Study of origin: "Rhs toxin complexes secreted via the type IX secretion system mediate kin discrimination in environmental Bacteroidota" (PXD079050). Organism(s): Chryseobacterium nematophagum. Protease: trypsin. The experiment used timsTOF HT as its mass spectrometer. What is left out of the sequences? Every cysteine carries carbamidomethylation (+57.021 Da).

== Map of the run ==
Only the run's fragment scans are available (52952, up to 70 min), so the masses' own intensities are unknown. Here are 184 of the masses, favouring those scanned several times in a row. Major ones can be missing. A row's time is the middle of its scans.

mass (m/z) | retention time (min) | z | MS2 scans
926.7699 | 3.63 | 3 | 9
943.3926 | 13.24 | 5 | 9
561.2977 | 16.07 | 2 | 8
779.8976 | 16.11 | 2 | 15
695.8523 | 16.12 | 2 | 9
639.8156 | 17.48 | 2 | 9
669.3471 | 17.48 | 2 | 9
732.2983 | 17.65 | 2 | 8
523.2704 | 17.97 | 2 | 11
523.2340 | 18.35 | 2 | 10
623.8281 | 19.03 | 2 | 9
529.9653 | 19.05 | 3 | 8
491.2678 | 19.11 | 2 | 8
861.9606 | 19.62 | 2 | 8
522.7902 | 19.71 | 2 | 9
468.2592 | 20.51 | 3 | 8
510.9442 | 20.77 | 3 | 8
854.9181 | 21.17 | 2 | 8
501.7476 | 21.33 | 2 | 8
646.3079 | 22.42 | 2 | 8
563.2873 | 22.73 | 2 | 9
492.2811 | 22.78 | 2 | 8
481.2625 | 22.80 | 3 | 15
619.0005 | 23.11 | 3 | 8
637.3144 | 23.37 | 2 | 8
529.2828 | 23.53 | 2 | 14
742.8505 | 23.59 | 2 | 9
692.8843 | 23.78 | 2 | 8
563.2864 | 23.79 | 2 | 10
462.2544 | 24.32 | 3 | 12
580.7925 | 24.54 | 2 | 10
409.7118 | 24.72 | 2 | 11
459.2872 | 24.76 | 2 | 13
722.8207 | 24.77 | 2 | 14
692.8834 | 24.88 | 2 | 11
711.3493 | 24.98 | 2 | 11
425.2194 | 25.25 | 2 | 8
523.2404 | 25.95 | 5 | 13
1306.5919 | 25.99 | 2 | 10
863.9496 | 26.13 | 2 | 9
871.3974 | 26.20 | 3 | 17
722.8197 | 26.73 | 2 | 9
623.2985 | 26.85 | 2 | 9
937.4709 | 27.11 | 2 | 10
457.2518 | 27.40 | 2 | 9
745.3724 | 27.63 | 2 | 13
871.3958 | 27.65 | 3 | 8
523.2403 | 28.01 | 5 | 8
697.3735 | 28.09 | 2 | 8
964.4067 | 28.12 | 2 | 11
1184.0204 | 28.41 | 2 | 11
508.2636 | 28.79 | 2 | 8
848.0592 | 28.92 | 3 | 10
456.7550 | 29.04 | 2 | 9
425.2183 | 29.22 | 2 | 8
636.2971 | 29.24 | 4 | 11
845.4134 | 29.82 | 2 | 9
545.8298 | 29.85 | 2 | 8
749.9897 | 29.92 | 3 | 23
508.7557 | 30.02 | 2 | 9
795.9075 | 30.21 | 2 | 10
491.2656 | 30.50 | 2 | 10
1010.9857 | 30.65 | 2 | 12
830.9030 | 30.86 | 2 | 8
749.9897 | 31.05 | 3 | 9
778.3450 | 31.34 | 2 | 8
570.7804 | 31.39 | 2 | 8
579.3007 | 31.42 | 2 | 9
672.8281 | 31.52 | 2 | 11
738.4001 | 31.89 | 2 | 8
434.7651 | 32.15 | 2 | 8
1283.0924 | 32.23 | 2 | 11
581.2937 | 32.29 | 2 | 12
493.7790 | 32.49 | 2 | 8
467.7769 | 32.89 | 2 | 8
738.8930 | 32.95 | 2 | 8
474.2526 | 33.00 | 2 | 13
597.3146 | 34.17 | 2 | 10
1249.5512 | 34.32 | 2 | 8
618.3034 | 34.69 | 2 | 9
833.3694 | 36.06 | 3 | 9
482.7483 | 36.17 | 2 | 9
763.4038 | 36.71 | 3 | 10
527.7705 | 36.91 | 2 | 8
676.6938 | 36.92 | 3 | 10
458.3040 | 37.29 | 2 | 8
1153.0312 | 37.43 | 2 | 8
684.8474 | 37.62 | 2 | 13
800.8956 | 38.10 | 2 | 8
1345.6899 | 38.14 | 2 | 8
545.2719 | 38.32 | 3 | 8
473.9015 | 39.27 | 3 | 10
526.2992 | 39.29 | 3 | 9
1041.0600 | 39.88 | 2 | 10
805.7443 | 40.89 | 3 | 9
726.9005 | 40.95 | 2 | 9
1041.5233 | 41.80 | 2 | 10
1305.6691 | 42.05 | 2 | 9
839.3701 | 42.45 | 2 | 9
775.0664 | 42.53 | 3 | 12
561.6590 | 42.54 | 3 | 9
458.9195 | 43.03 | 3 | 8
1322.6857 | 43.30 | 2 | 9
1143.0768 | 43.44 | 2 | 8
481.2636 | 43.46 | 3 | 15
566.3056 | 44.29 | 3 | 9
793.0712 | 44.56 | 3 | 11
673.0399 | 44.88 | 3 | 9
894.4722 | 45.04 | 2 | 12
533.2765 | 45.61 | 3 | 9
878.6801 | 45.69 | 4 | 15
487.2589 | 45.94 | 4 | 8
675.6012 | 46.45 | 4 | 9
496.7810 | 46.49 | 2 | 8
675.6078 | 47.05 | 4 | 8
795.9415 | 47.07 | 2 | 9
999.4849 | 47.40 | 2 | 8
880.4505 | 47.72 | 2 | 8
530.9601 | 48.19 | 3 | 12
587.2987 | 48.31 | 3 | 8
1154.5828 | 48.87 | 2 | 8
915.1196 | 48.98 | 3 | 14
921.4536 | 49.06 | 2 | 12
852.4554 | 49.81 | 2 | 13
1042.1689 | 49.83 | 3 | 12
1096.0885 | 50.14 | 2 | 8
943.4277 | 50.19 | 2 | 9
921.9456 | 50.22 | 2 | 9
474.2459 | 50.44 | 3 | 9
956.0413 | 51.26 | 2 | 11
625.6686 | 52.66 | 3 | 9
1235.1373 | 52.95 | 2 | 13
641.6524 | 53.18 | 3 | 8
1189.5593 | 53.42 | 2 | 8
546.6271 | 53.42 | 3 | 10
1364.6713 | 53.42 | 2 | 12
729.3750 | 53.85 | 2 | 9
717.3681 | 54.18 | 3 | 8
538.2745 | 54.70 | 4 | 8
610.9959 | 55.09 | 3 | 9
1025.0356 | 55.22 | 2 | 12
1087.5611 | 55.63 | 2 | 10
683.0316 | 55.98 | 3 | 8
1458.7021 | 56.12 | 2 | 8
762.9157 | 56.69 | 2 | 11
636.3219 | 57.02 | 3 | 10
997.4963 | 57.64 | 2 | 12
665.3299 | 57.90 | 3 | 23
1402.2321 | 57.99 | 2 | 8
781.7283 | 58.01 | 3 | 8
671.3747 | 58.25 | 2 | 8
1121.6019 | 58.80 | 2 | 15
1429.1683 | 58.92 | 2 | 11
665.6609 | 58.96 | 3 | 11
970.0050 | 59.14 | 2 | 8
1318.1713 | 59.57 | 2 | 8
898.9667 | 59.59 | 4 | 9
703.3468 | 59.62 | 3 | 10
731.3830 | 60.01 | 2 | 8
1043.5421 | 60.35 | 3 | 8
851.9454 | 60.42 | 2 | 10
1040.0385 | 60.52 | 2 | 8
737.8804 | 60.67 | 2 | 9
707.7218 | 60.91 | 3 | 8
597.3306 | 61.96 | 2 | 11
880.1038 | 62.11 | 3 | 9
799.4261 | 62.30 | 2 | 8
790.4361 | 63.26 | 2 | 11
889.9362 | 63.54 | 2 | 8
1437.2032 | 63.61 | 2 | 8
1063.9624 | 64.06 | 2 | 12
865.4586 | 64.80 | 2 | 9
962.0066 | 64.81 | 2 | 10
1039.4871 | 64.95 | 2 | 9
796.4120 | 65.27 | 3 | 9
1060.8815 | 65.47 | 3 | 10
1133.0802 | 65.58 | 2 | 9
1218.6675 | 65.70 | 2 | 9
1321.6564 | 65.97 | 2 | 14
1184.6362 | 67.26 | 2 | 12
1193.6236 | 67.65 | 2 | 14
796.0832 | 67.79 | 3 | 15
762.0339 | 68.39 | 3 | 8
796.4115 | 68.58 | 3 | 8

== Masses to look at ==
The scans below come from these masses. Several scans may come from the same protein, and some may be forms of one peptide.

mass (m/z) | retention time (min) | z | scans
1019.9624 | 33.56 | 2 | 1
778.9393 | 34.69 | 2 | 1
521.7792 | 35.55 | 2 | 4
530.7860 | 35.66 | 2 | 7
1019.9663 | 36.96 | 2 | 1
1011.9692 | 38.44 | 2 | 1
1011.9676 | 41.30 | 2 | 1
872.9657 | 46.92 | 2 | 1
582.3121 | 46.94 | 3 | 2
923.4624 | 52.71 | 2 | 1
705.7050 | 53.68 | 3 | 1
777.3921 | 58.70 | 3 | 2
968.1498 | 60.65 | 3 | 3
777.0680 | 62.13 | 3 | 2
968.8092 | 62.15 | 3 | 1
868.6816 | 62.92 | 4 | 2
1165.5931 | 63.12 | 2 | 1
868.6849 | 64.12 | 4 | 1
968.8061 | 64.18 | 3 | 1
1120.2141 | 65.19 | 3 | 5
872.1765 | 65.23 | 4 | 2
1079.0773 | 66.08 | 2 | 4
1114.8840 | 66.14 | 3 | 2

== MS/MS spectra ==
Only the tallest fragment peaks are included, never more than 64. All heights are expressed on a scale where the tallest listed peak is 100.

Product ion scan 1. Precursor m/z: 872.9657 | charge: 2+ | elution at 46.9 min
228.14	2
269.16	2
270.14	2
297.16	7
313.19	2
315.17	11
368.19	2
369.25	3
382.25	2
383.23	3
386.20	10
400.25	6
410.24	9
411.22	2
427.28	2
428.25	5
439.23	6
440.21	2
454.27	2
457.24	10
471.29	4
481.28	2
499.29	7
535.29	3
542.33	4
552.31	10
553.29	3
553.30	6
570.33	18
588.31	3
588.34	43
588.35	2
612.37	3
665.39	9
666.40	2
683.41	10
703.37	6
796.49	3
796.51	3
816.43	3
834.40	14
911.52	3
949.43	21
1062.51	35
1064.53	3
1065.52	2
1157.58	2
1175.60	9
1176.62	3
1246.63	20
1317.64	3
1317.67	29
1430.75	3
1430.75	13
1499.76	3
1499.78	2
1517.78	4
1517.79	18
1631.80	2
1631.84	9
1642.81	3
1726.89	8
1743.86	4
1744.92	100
Potential peptides:
1. INSIAAIIDMDPSKEK (confident, 99%)
Protein: Aminopeptidase N (D1632_07385, A0A3M7LBM9)
Fragment assignments: 1744.92 precursor, 588.34 y5, 1062.51 y9, 1317.67 y12, 949.43 y8, 1246.63 y11, 1517.79 y14, 570.33 b6, 834.40 y7, 1430.75 y13, 315.17 b3, 683.41 b7, 386.20 int NSIA, 552.31 b6-H2O, 1175.60 y10, 1631.84 y15, 410.24 b4-H2O, 499.29 b5, 297.16 b3-H2O, 703.37 y6, 553.30 b6-NH3, 400.25 a4, 428.25 b4, 471.29 a5, 542.33 a6, 816.43 y15 2+, 911.52 b9, 796.49 b8, 369.25 int IAAI, 1157.58 b11, 1499.78 y14-H2O, 313.19 int PSK, 411.22 b4-NH3, 228.14 b2, 481.28 b5-H2O

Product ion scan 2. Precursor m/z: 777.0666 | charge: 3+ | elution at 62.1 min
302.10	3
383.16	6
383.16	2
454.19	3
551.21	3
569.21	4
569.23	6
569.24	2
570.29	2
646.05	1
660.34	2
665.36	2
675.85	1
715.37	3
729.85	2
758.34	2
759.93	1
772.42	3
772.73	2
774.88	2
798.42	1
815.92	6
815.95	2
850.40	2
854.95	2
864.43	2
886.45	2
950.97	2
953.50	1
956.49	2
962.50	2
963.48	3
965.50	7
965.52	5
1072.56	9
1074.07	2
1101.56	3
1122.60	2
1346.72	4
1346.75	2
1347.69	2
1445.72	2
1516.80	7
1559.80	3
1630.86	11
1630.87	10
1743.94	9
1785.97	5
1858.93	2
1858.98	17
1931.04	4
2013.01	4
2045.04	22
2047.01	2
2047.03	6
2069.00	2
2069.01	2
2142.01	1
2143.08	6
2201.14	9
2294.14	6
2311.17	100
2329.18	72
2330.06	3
Potential peptides:
1. QGVDADINGLRQVLDNLTMEK (confident, 99%)
Protein: Keratin, type I cytoskeletal 9 (KRT9, P35527, Homo sapiens) (or a close relative), a common contaminant
Fragment assignments: 2329.18 precursor, 2045.04 y18, 1858.98 y16, 1630.86 y14, 1072.56 y19 2+, 1743.94 y15, 2201.14 y20, 965.50 y17 2+, 1516.80 y13, 569.23 b6-NH3, 383.16 b4-NH3, 815.92 y14 2+, 1346.72 y11, 963.48 y8, 454.19 b5-NH3, 302.10 int DAD, 715.37 y19 3+, 665.36 y11-NH3 2+, 570.29 b11 2+, 850.40 y7, 956.49 y17-H2O 2+, 854.95 b16 2+, 953.50 b18-NH3 2+

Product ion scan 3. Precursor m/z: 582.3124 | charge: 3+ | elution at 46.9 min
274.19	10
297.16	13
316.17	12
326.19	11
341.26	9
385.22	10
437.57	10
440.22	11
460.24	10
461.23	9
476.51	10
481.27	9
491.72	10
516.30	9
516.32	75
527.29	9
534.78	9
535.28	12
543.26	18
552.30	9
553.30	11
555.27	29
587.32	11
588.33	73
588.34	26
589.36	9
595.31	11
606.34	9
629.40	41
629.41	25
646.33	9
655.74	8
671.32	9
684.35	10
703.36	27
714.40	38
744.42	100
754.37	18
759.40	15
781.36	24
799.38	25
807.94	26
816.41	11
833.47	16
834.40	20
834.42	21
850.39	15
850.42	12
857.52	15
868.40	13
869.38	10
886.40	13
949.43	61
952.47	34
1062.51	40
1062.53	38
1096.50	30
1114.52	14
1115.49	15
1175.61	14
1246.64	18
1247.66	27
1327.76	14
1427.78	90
The same neutral mass as scan 1, at another charge and at about the same time. Recurring here: that scan's y5, y6, y7, y8, y9, y10, y11 and y15 2+.
Potential peptides:
1. INSIAAIIDMDPSKEK (confident, 99%)
Protein: Aminopeptidase N (D1632_07385, A0A3M7LBM9)
Fragment assignments: 588.33 y5, 949.43 y8, 1062.51 y9, 703.36 y6, 834.40 y7, 1246.64 y11, 759.40 y14 2+, 1175.61 y10, 297.16 b3-H2O, 553.30 b6-NH3, 816.41 y15 2+, 481.27 b5-H2O

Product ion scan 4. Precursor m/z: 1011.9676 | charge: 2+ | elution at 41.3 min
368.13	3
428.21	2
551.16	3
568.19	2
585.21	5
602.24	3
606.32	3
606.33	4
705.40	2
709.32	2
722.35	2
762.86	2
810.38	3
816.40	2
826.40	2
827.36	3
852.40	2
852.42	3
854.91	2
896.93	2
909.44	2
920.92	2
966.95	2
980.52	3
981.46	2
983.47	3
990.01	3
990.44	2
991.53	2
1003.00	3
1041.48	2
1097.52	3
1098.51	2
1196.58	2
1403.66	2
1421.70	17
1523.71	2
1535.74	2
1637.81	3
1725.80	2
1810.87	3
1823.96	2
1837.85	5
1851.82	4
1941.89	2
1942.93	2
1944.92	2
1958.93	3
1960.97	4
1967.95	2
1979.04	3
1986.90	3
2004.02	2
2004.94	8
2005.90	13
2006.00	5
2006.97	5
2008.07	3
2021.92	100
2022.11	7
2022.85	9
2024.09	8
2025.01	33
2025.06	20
Potential peptides:
1. GQMGNNPQVNMM(+15.99)VSQMLK (likely, 80%)
2. GQMGNNPQVNM(+15.99)MVSQMLK (unlikely, 20%)
Protein: Aminopeptidase N (D1632_07385, A0A3M7LBM9)
Fragment assignments (top candidate): 1421.70 y12, 585.21 b6-NH3, 1837.85 y16, 606.33 y5, 602.24 b6, 852.42 y7, 983.47 y8, 1097.52 y9, 827.36 b8, 1196.58 y10, 705.40 y6, 1535.74 y13, 816.40 y14-H2O 2+

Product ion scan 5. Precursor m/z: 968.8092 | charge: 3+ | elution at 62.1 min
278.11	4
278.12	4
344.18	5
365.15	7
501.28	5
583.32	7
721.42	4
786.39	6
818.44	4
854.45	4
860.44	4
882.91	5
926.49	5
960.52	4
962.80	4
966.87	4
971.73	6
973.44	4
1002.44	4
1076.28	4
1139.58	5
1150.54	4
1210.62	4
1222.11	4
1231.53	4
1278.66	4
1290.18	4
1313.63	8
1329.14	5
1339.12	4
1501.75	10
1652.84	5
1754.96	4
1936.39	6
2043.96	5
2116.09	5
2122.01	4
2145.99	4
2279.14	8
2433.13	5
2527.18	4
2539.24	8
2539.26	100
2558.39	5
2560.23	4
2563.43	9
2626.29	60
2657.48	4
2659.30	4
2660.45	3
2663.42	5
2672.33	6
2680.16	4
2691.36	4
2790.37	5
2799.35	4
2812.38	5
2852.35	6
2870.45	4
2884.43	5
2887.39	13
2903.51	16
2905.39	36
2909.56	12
Potential peptides: no peptide assigned

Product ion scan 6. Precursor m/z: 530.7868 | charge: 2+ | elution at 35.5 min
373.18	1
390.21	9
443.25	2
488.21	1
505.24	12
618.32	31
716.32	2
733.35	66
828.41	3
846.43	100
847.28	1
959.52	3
Potential peptides:
1. TLLDIDNTR (confident, 99%)
Protein: Keratin, type I cytoskeletal 9 (KRT9, P35527, Homo sapiens) (or a close relative), a common contaminant
Fragment assignments: 846.43 y7, 733.35 y6, 618.32 y5, 505.24 y4, 390.21 y3, 959.52 y8, 443.25 b4, 716.32 y6-NH3, 488.21 y4-NH3, 373.18 y3-NH3

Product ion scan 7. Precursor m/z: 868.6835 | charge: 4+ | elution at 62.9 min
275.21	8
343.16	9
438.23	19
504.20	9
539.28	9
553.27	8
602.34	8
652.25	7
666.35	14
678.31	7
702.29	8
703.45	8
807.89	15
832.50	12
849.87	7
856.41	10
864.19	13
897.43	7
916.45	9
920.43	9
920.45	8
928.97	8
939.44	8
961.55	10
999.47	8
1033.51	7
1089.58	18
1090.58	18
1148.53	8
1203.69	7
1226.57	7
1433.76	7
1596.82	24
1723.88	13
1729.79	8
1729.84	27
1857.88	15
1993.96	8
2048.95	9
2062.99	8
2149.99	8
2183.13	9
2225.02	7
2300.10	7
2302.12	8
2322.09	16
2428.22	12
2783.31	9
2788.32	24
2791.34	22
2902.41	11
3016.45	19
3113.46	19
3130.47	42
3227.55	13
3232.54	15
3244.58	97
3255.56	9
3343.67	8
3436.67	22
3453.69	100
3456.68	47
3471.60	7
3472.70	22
Potential peptides:
1. QVLDNLTMEKSDLEMQYETLQ(+0.98)EELMALKK (confident, 98%)
Protein: Keratin, type I cytoskeletal 9 (KRT9, P35527, Homo sapiens) (or a close relative), a common contaminant
Fragment assignments: 3244.58 y27, 1596.82 y13, 3016.45 y25, 438.23 b4-H2O, 3113.46 y26-H2O, 1090.58 y9, 1857.88 b16-H2O, 666.35 b6-NH3, 3227.55 y27-NH3, 832.50 y7, 2428.22 y20, 2902.41 y24, 961.55 y8, 343.16 int LDN, 1729.79 b15-H2O, 2149.99 b18-H2O, 553.27 b5-NH3, 602.34 y10 2+, 275.21 y2, 3343.67 y28, 703.45 y6, 1433.76 y12, 2300.10 y19

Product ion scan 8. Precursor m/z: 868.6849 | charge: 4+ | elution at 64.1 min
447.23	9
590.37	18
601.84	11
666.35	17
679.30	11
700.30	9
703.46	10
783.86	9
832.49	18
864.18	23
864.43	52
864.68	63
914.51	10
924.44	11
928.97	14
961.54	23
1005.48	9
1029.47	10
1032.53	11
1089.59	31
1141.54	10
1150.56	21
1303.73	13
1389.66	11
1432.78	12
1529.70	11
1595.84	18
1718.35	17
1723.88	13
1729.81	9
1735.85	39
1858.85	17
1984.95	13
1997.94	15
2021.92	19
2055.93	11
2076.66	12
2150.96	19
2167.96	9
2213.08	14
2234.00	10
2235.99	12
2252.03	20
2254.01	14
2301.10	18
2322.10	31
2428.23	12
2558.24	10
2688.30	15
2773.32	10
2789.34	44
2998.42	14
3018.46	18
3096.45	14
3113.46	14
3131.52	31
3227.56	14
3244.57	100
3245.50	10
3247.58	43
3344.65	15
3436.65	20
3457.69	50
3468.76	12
The same precursor as scan 7. A modification may sit on another residue here, which would move the fragments between the two sites. Shared peaks include that scan's y6, y7, y8, y20 and y27.
Potential peptides:
1. QVLDNLTMEKSDLEMQ(+0.98)YETLQEELMALKK (possible, 50%)
2. QVLDNLTMEKSDLEMQYETLQEELMALKK isolated at M+1 (possible, 40%)
Protein: Keratin, type I cytoskeletal 9 (KRT9, P35527, Homo sapiens) (or a close relative), a common contaminant
Fragment assignments (top candidate): 3244.57 y27, 864.68 precursor-NH3 4+ 13C, 864.43 precursor-NH3 4+, 2789.34 y23, 1089.59 y9, 3131.52 y26, 864.18 precursor-H2O 4+, 961.54 y8, 1150.56 y19 2+, 2252.03 b19-H2O, 2150.96 b18-H2O, 2021.92 b17-H2O, 832.49 y7, 1595.84 y13, 590.37 y5, 666.35 b6-NH3, 1858.85 b16-H2O, 2688.30 y22, 3113.46 y26-H2O, 2998.42 y25-H2O, 2213.08 y18, 3227.56 y27-NH3, 1303.73 y11, 1984.95 y16, 2428.23 y20, 1432.78 y12, 601.84 y10 2+, 1141.54 y19-H2O 2+, 703.46 y6, 1729.81 b15-H2O

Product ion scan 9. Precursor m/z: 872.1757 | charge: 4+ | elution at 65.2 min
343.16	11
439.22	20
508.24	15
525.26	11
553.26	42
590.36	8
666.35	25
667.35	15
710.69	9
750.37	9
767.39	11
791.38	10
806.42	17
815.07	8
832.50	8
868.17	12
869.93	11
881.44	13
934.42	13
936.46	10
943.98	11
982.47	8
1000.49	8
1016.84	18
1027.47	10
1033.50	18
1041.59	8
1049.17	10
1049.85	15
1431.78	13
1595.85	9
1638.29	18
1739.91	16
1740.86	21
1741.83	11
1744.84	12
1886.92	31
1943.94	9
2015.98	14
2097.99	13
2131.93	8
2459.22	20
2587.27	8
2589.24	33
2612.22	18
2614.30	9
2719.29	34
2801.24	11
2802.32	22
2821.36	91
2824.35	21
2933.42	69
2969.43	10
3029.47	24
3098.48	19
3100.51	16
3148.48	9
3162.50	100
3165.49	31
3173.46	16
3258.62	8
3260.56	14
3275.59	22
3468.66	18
Potential peptides:
1. (-17.03)-QVLDNLTM(+15.99)EKSDLEM(+15.99)QYETLQEELMALKK (probable, 85%)
Protein: Keratin, type I cytoskeletal 9 (KRT9, P35527, Homo sapiens) (or a close relative), a common contaminant
Fragment assignments: 3162.50 y26, 2933.42 y24, 553.26 b5, 2719.29 y22, 666.35 b6, 3029.47 y25-H2O, 2802.32 y23-H2O, 3275.59 y27, 439.22 b4, 3098.48 y26-CH4SO, 1638.29 y27 2+, 343.16 int LDN, 767.39 b7, 525.26 a5, 791.38 y26 4+, 1027.47 b17 2+, 750.37 b7-NH3, 1595.85 y13, 815.07 y20 3+, 590.36 y5, 1000.49 y16 2+, 832.50 y7

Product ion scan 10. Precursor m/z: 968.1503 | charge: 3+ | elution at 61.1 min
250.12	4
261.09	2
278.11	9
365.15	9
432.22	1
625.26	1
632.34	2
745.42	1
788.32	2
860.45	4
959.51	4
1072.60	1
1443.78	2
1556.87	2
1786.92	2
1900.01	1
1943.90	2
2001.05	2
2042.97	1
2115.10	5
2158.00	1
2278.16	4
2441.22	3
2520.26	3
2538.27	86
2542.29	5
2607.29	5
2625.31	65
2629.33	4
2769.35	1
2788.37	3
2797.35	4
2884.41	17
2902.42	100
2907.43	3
Potential peptides:
1. NYSPYYNTIDDLKDQIVDLTVGNNK (confident, 99%)
Protein: Keratin, type I cytoskeletal 9 (KRT9, P35527, Homo sapiens) (or a close relative), a common contaminant
Fragment assignments: 2902.42 precursor, 2538.27 y22, 2625.31 y23, 278.11 b2, 365.15 b3, 2607.29 y23-H2O, 2115.10 y19, 959.51 y9, 2278.16 y20, 860.45 y8, 250.12 a2, 2441.22 y21, 2788.37 y24, 2520.26 y22-H2O, 1943.90 b16, 1786.92 y16, 632.34 y6, 788.32 b6, 2001.05 y18, 1443.78 y13, 261.09 b2-NH3, 1556.87 y14, 1900.01 y17, 745.42 y7, 2158.00 b18, 1072.60 y10, 2042.97 b17, 432.22 y4, 625.26 b5

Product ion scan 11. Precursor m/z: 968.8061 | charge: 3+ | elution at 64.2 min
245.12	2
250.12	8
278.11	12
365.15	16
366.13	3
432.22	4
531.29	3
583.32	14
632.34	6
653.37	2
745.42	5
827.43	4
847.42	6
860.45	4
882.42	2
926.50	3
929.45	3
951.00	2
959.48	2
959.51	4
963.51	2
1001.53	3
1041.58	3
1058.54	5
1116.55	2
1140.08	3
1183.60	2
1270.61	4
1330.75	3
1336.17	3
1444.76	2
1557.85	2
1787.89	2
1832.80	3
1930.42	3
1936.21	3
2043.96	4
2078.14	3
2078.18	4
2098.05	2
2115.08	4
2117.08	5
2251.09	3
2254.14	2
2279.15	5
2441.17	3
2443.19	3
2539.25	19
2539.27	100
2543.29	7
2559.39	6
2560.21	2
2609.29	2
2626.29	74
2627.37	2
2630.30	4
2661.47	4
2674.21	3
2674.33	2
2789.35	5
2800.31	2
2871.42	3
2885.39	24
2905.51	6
Potential peptides:
1. NYSPYYNTIDDLKDQ(+0.98)IVDLTVGNNK isolated at M+1 (probable, 90%)
Protein: Keratin, type I cytoskeletal 9 (KRT9, P35527, Homo sapiens) (or a close relative), a common contaminant
Fragment assignments: 2626.29 y23, 2539.25 y22, 365.15 b3, 278.11 b2, 250.12 a2, 632.34 y6, 745.42 y7, 1058.54 y19 2+, 2279.15 y20, 2789.35 y24, 2043.96 b17, 860.45 y8, 432.22 y4, 959.51 y9, 1140.08 y20 2+, 531.29 y5, 1001.53 y18 2+, 2609.29 y23-NH3, 1557.85 y14, 1444.76 y13, 2098.05 y19-H2O, 1787.89 y16, 951.00 y17 2+

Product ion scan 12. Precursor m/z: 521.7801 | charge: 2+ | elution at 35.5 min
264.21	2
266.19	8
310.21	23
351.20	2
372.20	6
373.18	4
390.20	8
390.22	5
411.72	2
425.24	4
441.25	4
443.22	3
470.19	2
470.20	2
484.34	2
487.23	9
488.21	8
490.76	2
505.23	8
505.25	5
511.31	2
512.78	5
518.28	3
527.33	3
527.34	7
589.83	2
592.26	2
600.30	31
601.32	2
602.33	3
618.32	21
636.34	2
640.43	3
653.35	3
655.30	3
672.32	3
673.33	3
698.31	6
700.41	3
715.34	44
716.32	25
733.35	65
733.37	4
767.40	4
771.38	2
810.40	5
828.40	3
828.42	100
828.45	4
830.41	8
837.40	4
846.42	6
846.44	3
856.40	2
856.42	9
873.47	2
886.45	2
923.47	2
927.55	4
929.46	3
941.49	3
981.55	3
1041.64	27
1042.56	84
Against scan 6, the neutral mass is about 18.01 Da lighter. The peaks in common include that scan's y3, y4 and y5. Shifted by that mass: scan 6's b4 to 425.24, y6 to 715.34, y7 to 828.42.
Potential peptides:
1. TLLD(-18.01)IDNTR (possible, 55%)
2. T(-18.01)LLDIDNTR (unlikely, 10%)
Protein: Keratin, type I cytoskeletal 9 (KRT9, P35527, Homo sapiens) (or a close relative), a common contaminant, if the peptide is right
Fragment assignments (top candidate): 828.42 y7, 1042.56 precursor, 715.34 y6, 600.30 y5-H2O, 310.21 b3-H2O, 618.32 y5, 487.23 y4-H2O, 488.21 y4-NH3, 505.23 y4, 698.31 y6-NH3, 372.20 y3-H2O, 810.40 y7-H2O, 512.78 precursor-H2O 2+, 390.22 y3, 373.18 y3-NH3, 767.40 b7, 425.24 b4, 653.35 b6

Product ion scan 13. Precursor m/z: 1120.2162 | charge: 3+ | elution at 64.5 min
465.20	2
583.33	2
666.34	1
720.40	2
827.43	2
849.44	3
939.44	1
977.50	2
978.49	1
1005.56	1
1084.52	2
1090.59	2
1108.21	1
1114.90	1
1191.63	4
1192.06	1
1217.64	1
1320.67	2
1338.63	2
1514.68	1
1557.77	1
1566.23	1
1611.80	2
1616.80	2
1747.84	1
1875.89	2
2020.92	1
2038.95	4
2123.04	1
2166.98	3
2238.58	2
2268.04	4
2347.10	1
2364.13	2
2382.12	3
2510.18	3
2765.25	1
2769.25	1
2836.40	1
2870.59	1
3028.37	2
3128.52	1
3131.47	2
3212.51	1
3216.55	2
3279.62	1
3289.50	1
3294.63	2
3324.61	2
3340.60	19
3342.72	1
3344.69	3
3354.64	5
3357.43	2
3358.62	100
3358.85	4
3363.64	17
Against scan 7, the neutral mass is about 113.08 Da lighter. Shifted by that mass: scan 7's y9 to 977.50 (y8 here), y12 to 1320.67 (y11 here), y27 to 3131.47 (y26 here).
Potential peptides:
1. QVLDNLTMEKSDLEMQYETLQEELM(+15.99)ALK (probable, 90%)
Protein: Keratin, type I cytoskeletal 9 (KRT9, P35527, Homo sapiens) (or a close relative), a common contaminant
Fragment assignments: 3358.62 precursor, 1191.63 y10, 2038.95 b17, 2510.18 b21, 849.44 y7, 2382.12 b20, 1875.89 b16, 2364.13 b20-H2O, 977.50 y8, 720.40 y6, 3028.37 b25, 1320.67 y11, 1090.59 y9, 1338.63 y22 2+, 3131.47 y26, 1611.80 y13, 1616.80 b14, 1084.52 b18 2+, 3212.51 b27, 666.34 b6-NH3, 2020.92 b17-H2O, 1514.68 b25 2+, 1566.23 y26 2+, 1747.84 b15

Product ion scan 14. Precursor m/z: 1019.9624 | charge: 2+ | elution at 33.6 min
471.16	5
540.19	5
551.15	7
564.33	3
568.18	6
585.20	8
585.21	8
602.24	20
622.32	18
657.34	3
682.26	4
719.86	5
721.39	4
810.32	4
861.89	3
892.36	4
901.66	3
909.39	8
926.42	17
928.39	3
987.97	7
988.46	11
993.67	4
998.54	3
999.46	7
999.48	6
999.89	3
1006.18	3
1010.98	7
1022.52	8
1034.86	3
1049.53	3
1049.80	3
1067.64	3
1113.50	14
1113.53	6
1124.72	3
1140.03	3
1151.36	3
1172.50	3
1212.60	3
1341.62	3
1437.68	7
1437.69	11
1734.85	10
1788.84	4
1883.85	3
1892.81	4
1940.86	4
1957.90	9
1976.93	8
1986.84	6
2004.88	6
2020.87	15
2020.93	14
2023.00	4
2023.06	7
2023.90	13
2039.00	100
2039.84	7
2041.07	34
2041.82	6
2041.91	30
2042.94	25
Potential peptides:
1. GQMGNNPQVNM(+15.99)MVSQM(+15.99)LK (possible, 45%)
2. GQMGNNPQVNMM(+15.99)VSQM(+15.99)LK (possible, 40%)
Protein: Aminopeptidase N (D1632_07385, A0A3M7LBM9)
Fragment assignments (top candidate): 602.24 b6, 622.32 y5, 926.42 b9, 1113.50 y9, 1437.69 y12, 585.21 b6-NH3, 909.39 b9-NH3, 999.46 y8, 987.97 precursor-CH4SO 2+, 471.16 b5-NH3, 810.32 b8-NH3, 721.39 y6, 1892.81 b17, 682.26 b7-NH3, 1212.60 y10, 861.89 y15 2+

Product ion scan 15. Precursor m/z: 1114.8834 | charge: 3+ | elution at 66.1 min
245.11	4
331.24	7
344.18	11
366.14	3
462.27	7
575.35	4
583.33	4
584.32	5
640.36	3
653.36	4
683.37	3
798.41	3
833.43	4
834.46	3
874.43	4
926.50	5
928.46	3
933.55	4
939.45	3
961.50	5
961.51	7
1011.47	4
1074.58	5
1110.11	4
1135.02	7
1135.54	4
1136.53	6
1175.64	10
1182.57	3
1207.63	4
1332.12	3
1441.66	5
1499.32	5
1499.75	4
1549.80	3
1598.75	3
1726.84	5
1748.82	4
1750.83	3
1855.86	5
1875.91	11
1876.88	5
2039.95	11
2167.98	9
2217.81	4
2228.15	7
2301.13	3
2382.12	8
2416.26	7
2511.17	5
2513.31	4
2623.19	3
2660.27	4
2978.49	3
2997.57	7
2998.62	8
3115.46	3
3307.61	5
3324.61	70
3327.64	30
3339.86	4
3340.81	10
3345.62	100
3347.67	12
Compared with scan 13, this peptide measures about 16.00 Da lighter. Recurring here: that scan's b16 and b20. Moved by the same mass: that scan's y7 to 833.43, y8 to 961.50, y9 to 1074.58, y10 to 1175.64, y26 to 3115.46.
Potential peptides:
1. QVLDNLTMEKSDLEMQYETLQEELMALK (confident, 99%)
Protein: Keratin, type I cytoskeletal 9 (KRT9, P35527, Homo sapiens) (or a close relative), a common contaminant
Fragment assignments: 1875.91 b16, 344.18 int ETL, 1175.64 y10, 2167.98 b18, 2382.12 b20, 1135.02 b19 2+, 462.27 y4, 331.24 y3, 961.50 y8, 1855.86 y15, 1726.84 y14, 1074.58 y9, 575.35 y5, 2660.27 y22, 833.43 y7, 1011.47 b17-NH3 2+, 798.41 y13 2+, 1598.75 b27 2+, 3115.46 y26, 683.37 b6, 1182.57 b20-H2O 2+, 928.46 y15 2+

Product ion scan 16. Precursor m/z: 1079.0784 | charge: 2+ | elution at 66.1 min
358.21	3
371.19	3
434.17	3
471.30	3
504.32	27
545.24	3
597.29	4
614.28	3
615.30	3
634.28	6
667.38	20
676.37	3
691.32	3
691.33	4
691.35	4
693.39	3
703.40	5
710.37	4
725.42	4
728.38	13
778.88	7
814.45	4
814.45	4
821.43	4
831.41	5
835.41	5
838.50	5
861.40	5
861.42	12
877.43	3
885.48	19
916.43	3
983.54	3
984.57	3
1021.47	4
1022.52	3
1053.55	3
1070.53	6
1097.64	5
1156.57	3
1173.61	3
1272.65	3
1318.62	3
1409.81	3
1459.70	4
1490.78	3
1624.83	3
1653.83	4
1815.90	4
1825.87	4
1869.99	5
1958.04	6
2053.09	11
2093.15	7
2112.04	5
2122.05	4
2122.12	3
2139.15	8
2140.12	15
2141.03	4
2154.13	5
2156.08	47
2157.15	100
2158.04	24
Potential peptides:
1. VTSQM(+15.99)ANIAQLVAFYPFLK (confident, 99%)
Protein: Aminopeptidase N (D1632_07385, A0A3M7LBM9)
Fragment assignments: 2157.15 precursor, 504.32 y4, 667.38 y5, 885.48 y7, 861.42 b8, 634.28 b6, 1869.99 y16, 1097.64 y9, 1653.83 b15, 814.45 y6, 984.57 y8, 1409.81 y12, 358.21 int PFL, 1173.61 b11, 545.24 b5-H2O, 1156.57 b11-NH3, 1272.65 b12, 434.17 int SQM(+15.99)A, 1490.78 b14

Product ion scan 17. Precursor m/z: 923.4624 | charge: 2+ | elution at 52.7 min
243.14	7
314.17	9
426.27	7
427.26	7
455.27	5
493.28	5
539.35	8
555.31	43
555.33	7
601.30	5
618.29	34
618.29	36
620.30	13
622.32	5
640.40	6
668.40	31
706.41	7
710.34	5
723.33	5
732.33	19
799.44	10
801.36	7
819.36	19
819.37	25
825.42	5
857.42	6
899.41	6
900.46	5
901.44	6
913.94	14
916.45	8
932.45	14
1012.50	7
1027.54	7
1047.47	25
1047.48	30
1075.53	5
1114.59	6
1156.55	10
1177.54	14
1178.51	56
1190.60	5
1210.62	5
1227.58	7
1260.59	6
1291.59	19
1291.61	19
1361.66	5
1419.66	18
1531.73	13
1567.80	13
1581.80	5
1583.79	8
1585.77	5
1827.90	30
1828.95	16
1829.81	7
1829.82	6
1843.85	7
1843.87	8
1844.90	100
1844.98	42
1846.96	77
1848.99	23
Potential peptides:
1. IEALQLMDLSNPDQMK (confident, 99%)
Protein: Aminopeptidase N (D1632_07385, A0A3M7LBM9)
Fragment assignments: 1178.51 y10, 555.31 b5, 618.29 y5, 668.40 b6, 1047.48 y9, 819.37 y7, 1291.61 y11, 732.33 y6, 1419.66 y12, 932.45 y8, 799.44 b7, 314.17 b3, 427.26 b4, 243.14 b2, 801.36 y7-H2O, 1027.54 b9, 1114.59 b10, 640.40 a6, 710.34 y12 2+, 1585.77 y14-H2O, 1210.62 b11-H2O

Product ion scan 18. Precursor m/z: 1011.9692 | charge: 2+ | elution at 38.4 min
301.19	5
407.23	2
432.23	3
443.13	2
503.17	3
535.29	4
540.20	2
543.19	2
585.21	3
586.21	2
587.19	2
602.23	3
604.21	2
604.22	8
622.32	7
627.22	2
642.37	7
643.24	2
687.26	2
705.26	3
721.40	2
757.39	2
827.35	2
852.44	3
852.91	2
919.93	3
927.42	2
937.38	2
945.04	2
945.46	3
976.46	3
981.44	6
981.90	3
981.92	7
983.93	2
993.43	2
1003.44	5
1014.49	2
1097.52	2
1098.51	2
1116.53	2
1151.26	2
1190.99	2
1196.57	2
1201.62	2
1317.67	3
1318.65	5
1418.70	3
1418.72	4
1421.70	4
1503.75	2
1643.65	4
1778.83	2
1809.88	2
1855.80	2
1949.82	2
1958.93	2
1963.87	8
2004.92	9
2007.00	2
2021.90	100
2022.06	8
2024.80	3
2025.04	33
Potential peptides:
1. GQMGNNPQVNMMVSQM(+15.99)LK (probable, 90%)
Protein: Aminopeptidase N (D1632_07385, A0A3M7LBM9)
Fragment assignments: 622.32 y5, 1003.44 precursor-NH3 2+, 1421.70 y12, 535.29 y4, 602.23 b6, 585.21 b6-NH3, 852.44 y7, 1097.52 y9, 827.35 b8, 1196.57 y10, 721.40 y6, 407.23 y3

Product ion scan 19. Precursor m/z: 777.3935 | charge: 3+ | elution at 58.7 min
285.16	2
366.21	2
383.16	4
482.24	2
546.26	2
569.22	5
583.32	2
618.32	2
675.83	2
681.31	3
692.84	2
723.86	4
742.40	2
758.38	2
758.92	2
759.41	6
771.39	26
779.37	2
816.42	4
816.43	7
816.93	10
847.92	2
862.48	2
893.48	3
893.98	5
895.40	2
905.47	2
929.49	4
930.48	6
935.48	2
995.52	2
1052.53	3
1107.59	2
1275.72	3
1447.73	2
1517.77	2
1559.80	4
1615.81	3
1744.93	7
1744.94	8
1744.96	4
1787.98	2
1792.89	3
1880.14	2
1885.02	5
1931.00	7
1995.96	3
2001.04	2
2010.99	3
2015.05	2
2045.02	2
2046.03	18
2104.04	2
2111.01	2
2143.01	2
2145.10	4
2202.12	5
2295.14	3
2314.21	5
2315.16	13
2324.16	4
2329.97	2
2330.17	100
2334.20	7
Against scan 2, this peptide measures about 0.98 Da heavier. Shifted by that mass, divided by the ion's charge: that scan's y14 2+ to 816.42, y15 to 1744.93, y18 to 2046.03, y20 to 2202.12.
Potential peptides:
1. QGVDADIN(+0.98)GLRQVLDNLTMEK (likely, 70%)
2. QGVDADINGLRQ(+0.98)VLDNLTMEK (unlikely, 10%)
3. QGVDADINGLRQVLDN(+0.98)LTMEK (unlikely, 5%)
Protein: Keratin, type I cytoskeletal 9 (KRT9, P35527, Homo sapiens) (or a close relative), a common contaminant
Fragment assignments (top candidate): 2330.17 precursor, 771.39 precursor-H2O 3+, 2046.03 y18, 1744.93 y15, 1931.00 y17, 930.48 y16 2+, 2202.12 y20, 569.22 b6-NH3, 816.42 y14 2+, 383.16 b4-NH3, 2145.10 y19, 758.92 y13 2+, 285.16 b3, 675.83 b13-NH3 2+, 482.24 y8 2+

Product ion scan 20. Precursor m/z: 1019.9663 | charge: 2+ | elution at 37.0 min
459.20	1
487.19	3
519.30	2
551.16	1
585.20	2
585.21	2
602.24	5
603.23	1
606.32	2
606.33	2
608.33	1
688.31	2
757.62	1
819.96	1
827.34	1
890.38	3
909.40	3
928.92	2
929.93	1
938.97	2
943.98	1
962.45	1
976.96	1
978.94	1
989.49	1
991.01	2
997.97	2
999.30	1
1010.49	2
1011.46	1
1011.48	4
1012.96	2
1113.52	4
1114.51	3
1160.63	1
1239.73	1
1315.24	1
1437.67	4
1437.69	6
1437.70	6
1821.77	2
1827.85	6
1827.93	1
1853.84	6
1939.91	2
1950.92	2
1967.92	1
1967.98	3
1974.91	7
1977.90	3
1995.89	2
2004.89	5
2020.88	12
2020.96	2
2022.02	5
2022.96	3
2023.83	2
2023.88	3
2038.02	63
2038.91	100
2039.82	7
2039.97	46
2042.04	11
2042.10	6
Compared with scan 18, this peptide measures about 15.99 Da heavier. Shared peaks include that scan's b6 and b8. Shifted by that mass: that scan's y9 to 1113.52, y12 to 1437.69.
Potential peptides:
1. GQMGNNPQVNM(+15.99)M(+15.99)VSQMLK (probable, 90%)
Protein: Aminopeptidase N (D1632_07385, A0A3M7LBM9)
Fragment assignments: 1437.69 y12, 1853.84 y16, 602.24 b6, 1113.52 y9, 909.40 b9-NH3, 585.21 b6-NH3, 519.30 y4, 606.33 y5, 827.34 b8, 1011.46 precursor-NH3 2+

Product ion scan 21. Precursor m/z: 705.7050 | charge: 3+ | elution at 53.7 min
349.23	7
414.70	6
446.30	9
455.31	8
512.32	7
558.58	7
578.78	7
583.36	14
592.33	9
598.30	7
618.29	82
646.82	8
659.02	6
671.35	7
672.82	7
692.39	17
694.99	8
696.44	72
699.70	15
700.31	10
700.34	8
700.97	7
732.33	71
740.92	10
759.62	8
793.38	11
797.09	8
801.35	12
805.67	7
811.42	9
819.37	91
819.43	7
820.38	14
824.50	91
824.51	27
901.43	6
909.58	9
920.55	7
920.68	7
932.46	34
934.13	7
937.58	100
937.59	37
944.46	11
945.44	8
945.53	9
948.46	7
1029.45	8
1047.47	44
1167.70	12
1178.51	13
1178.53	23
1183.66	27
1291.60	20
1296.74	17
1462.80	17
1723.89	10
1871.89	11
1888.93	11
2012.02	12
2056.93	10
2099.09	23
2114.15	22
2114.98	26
Against scan 17, this peptide measures about 269.18 Da heavier. Recurring here: scan 17's y5, y6, y7, y8, y9, y10 and y11. Shifted by that mass: that scan's b2 to 512.32 (b4 here), b3 to 583.36 (b5 here), b4 to 696.44 (b6 here), b5 to 824.50 (b7 here), b6 to 937.58 (b8 here).
Potential peptides:
1. LRIEALQLMDLSNPDQMK (confident, 99%)
Protein: Aminopeptidase N (D1632_07385, A0A3M7LBM9)
Fragment assignments: 937.58 b8, 819.37 y7, 824.50 b7, 618.29 y5, 696.44 b6, 732.33 y6, 1047.47 y9, 932.46 y8, 1183.66 b10, 1291.60 y11, 692.39 b12 2+, 1296.74 b11, 699.70 precursor-H2O 3+, 583.36 b5, 1178.51 y10, 801.35 y7-H2O, 793.38 y14-H2O 2+, 909.58 a8, 592.33 b10 2+, 1029.45 y9-H2O, 920.55 b8-NH3, 512.32 b4

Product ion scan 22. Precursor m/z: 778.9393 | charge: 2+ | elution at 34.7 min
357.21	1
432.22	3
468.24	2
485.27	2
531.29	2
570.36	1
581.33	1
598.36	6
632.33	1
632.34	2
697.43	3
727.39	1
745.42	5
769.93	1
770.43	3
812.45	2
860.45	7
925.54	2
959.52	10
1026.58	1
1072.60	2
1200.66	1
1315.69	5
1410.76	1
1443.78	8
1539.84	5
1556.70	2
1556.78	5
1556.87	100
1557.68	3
Against scan 10, the neutral mass is about 1345.57 Da lighter. The peaks in common include scan 10's y4, y6, y7, y8, y9, y10 and y13.
Potential peptides:
1. LKDQIVDLTVGNNK (confident, 99%)
Protein: Keratin, type I cytoskeletal 9 (KRT9, P35527, Homo sapiens) (or a close relative), a common contaminant
Fragment assignments: 1556.87 precursor, 959.52 y9, 1443.78 y13, 860.45 y8, 598.36 b5, 745.42 y7, 1315.69 y12, 697.43 b6, 432.22 y4, 770.43 precursor-NH3 2+, 632.34 y6, 1072.60 y10, 812.45 b7, 925.54 b8, 531.29 y5, 485.27 b4, 468.24 b4-NH3, 1200.66 y11, 1026.58 b9, 581.33 b5-NH3, 570.36 a5, 769.93 precursor-H2O 2+, 357.21 b3, 1410.76 b13

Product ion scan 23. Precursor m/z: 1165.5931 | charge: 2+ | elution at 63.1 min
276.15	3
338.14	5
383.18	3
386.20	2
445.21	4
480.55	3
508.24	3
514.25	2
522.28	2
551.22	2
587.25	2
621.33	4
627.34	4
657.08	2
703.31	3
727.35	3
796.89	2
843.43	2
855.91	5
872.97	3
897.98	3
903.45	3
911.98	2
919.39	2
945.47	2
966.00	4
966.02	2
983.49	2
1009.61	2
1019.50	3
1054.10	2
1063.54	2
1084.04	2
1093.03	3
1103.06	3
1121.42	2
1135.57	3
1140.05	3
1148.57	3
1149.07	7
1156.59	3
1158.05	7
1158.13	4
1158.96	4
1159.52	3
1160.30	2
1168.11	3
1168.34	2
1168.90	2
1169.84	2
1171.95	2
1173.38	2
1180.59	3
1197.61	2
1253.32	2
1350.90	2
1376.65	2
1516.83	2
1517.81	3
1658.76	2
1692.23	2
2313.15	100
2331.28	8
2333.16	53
Potential peptides:
1. QGVDADINGLRQVLDN(+0.98)LTMEK (possible, 45%)
2. QGVDADINGLRQ(+0.98)VLDNLTMEK (unlikely, 10%)
Protein: Keratin, type I cytoskeletal 9 (KRT9, P35527, Homo sapiens) (or a close relative), a common contaminant, if the peptide is right
Fragment assignments (top candidate): 966.00 y17 2+, 621.33 y5, 1156.59 precursor-H2O 2+, 508.24 y4, 903.45 b17-NH3 2+, 276.15 y2, 872.97 y15 2+, 1019.50 b19-NH3 2+, 1093.03 y20-NH3 2+, 1517.81 y13, 911.98 b17 2+, 983.49 b10, 1063.54 y9, 1084.04 b20-NH3 2+

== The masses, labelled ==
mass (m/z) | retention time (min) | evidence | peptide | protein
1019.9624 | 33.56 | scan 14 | GQMGNNPQVNM(+15.99)MVSQM(+15.99)LK (site uncertain) | Aminopeptidase N (A0A3M7LBM9)
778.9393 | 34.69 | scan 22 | LKDQIVDLTVGNNK | KRT9 of Homo sapiens (or a close relative), a contaminant
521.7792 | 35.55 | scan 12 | TLLD(-18.01)IDNTR (uncertain) | KRT9 of Homo sapiens (or a close relative), a contaminant, if the peptide is right
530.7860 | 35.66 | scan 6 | TLLDIDNTR | KRT9 of Homo sapiens (or a close relative), a contaminant
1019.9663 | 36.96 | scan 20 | GQMGNNPQVNM(+15.99)M(+15.99)VSQMLK | Aminopeptidase N (A0A3M7LBM9)
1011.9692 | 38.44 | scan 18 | GQMGNNPQVNMMVSQM(+15.99)LK | Aminopeptidase N (A0A3M7LBM9)
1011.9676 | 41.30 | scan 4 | GQMGNNPQVNMM(+15.99)VSQMLK (site uncertain) | Aminopeptidase N (A0A3M7LBM9)
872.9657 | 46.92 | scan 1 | INSIAAIIDMDPSKEK | Aminopeptidase N (A0A3M7LBM9)
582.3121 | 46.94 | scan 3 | INSIAAIIDMDPSKEK | Aminopeptidase N (A0A3M7LBM9)
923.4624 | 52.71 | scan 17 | IEALQLMDLSNPDQMK | Aminopeptidase N (A0A3M7LBM9)
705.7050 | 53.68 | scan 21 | LRIEALQLMDLSNPDQMK | Aminopeptidase N (A0A3M7LBM9)
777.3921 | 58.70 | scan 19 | QGVDADIN(+0.98)GLRQVLDNLTMEK (site uncertain) | KRT9 of Homo sapiens (or a close relative), a contaminant
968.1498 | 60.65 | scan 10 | NYSPYYNTIDDLKDQIVDLTVGNNK | KRT9 of Homo sapiens (or a close relative), a contaminant
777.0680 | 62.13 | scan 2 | QGVDADINGLRQVLDNLTMEK | KRT9 of Homo sapiens (or a close relative), a contaminant
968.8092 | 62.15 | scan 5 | no label | -
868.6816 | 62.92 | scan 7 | QVLDNLTMEKSDLEMQYETLQ(+0.98)EELMALKK | KRT9 of Homo sapiens (or a close relative), a contaminant
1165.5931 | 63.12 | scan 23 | QGVDADINGLRQVLDN(+0.98)LTMEK (only a guess) | KRT9 of Homo sapiens (or a close relative), a contaminant, if the peptide is right
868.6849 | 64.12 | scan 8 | QVLDNLTMEKSDLEMQ(+0.98)YETLQEELMALKK (uncertain) | KRT9 of Homo sapiens (or a close relative), a contaminant
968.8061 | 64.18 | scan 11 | NYSPYYNTIDDLKDQ(+0.98)IVDLTVGNNK isolated at M+1 | KRT9 of Homo sapiens (or a close relative), a contaminant
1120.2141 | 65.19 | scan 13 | QVLDNLTMEKSDLEMQYETLQEELM(+15.99)ALK | KRT9 of Homo sapiens (or a close relative), a contaminant
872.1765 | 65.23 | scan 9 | (-17.03)-QVLDNLTM(+15.99)EKSDLEM(+15.99)QYETLQEELMALKK | KRT9 of Homo sapiens (or a close relative), a contaminant
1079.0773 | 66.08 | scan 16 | VTSQM(+15.99)ANIAQLVAFYPFLK | Aminopeptidase N (A0A3M7LBM9)
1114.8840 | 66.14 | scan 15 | QVLDNLTMEKSDLEMQYETLQEELMALK | KRT9 of Homo sapiens (or a close relative), a contaminant

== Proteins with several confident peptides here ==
- Scans 1, 3, 4, 14, 16, 17, 18, 20 and 21: 5 peptides of Aminopeptidase N (D1632_07385, A0A3M7LBM9). These scans cover residues 617-634, 685-700, 728-746 and 784-801 of its 836 residues.
- Scans 2, 6, 7, 8, 9, 10, 11, 13, 15, 19 and 22: 6 peptides of Keratin, type I cytoskeletal 9 (KRT9, P35527, Homo sapiens), a common contaminant. These scans cover residues 200-233 and 251-290 of its 623 residues. Scans 12 and 23 may belong here too.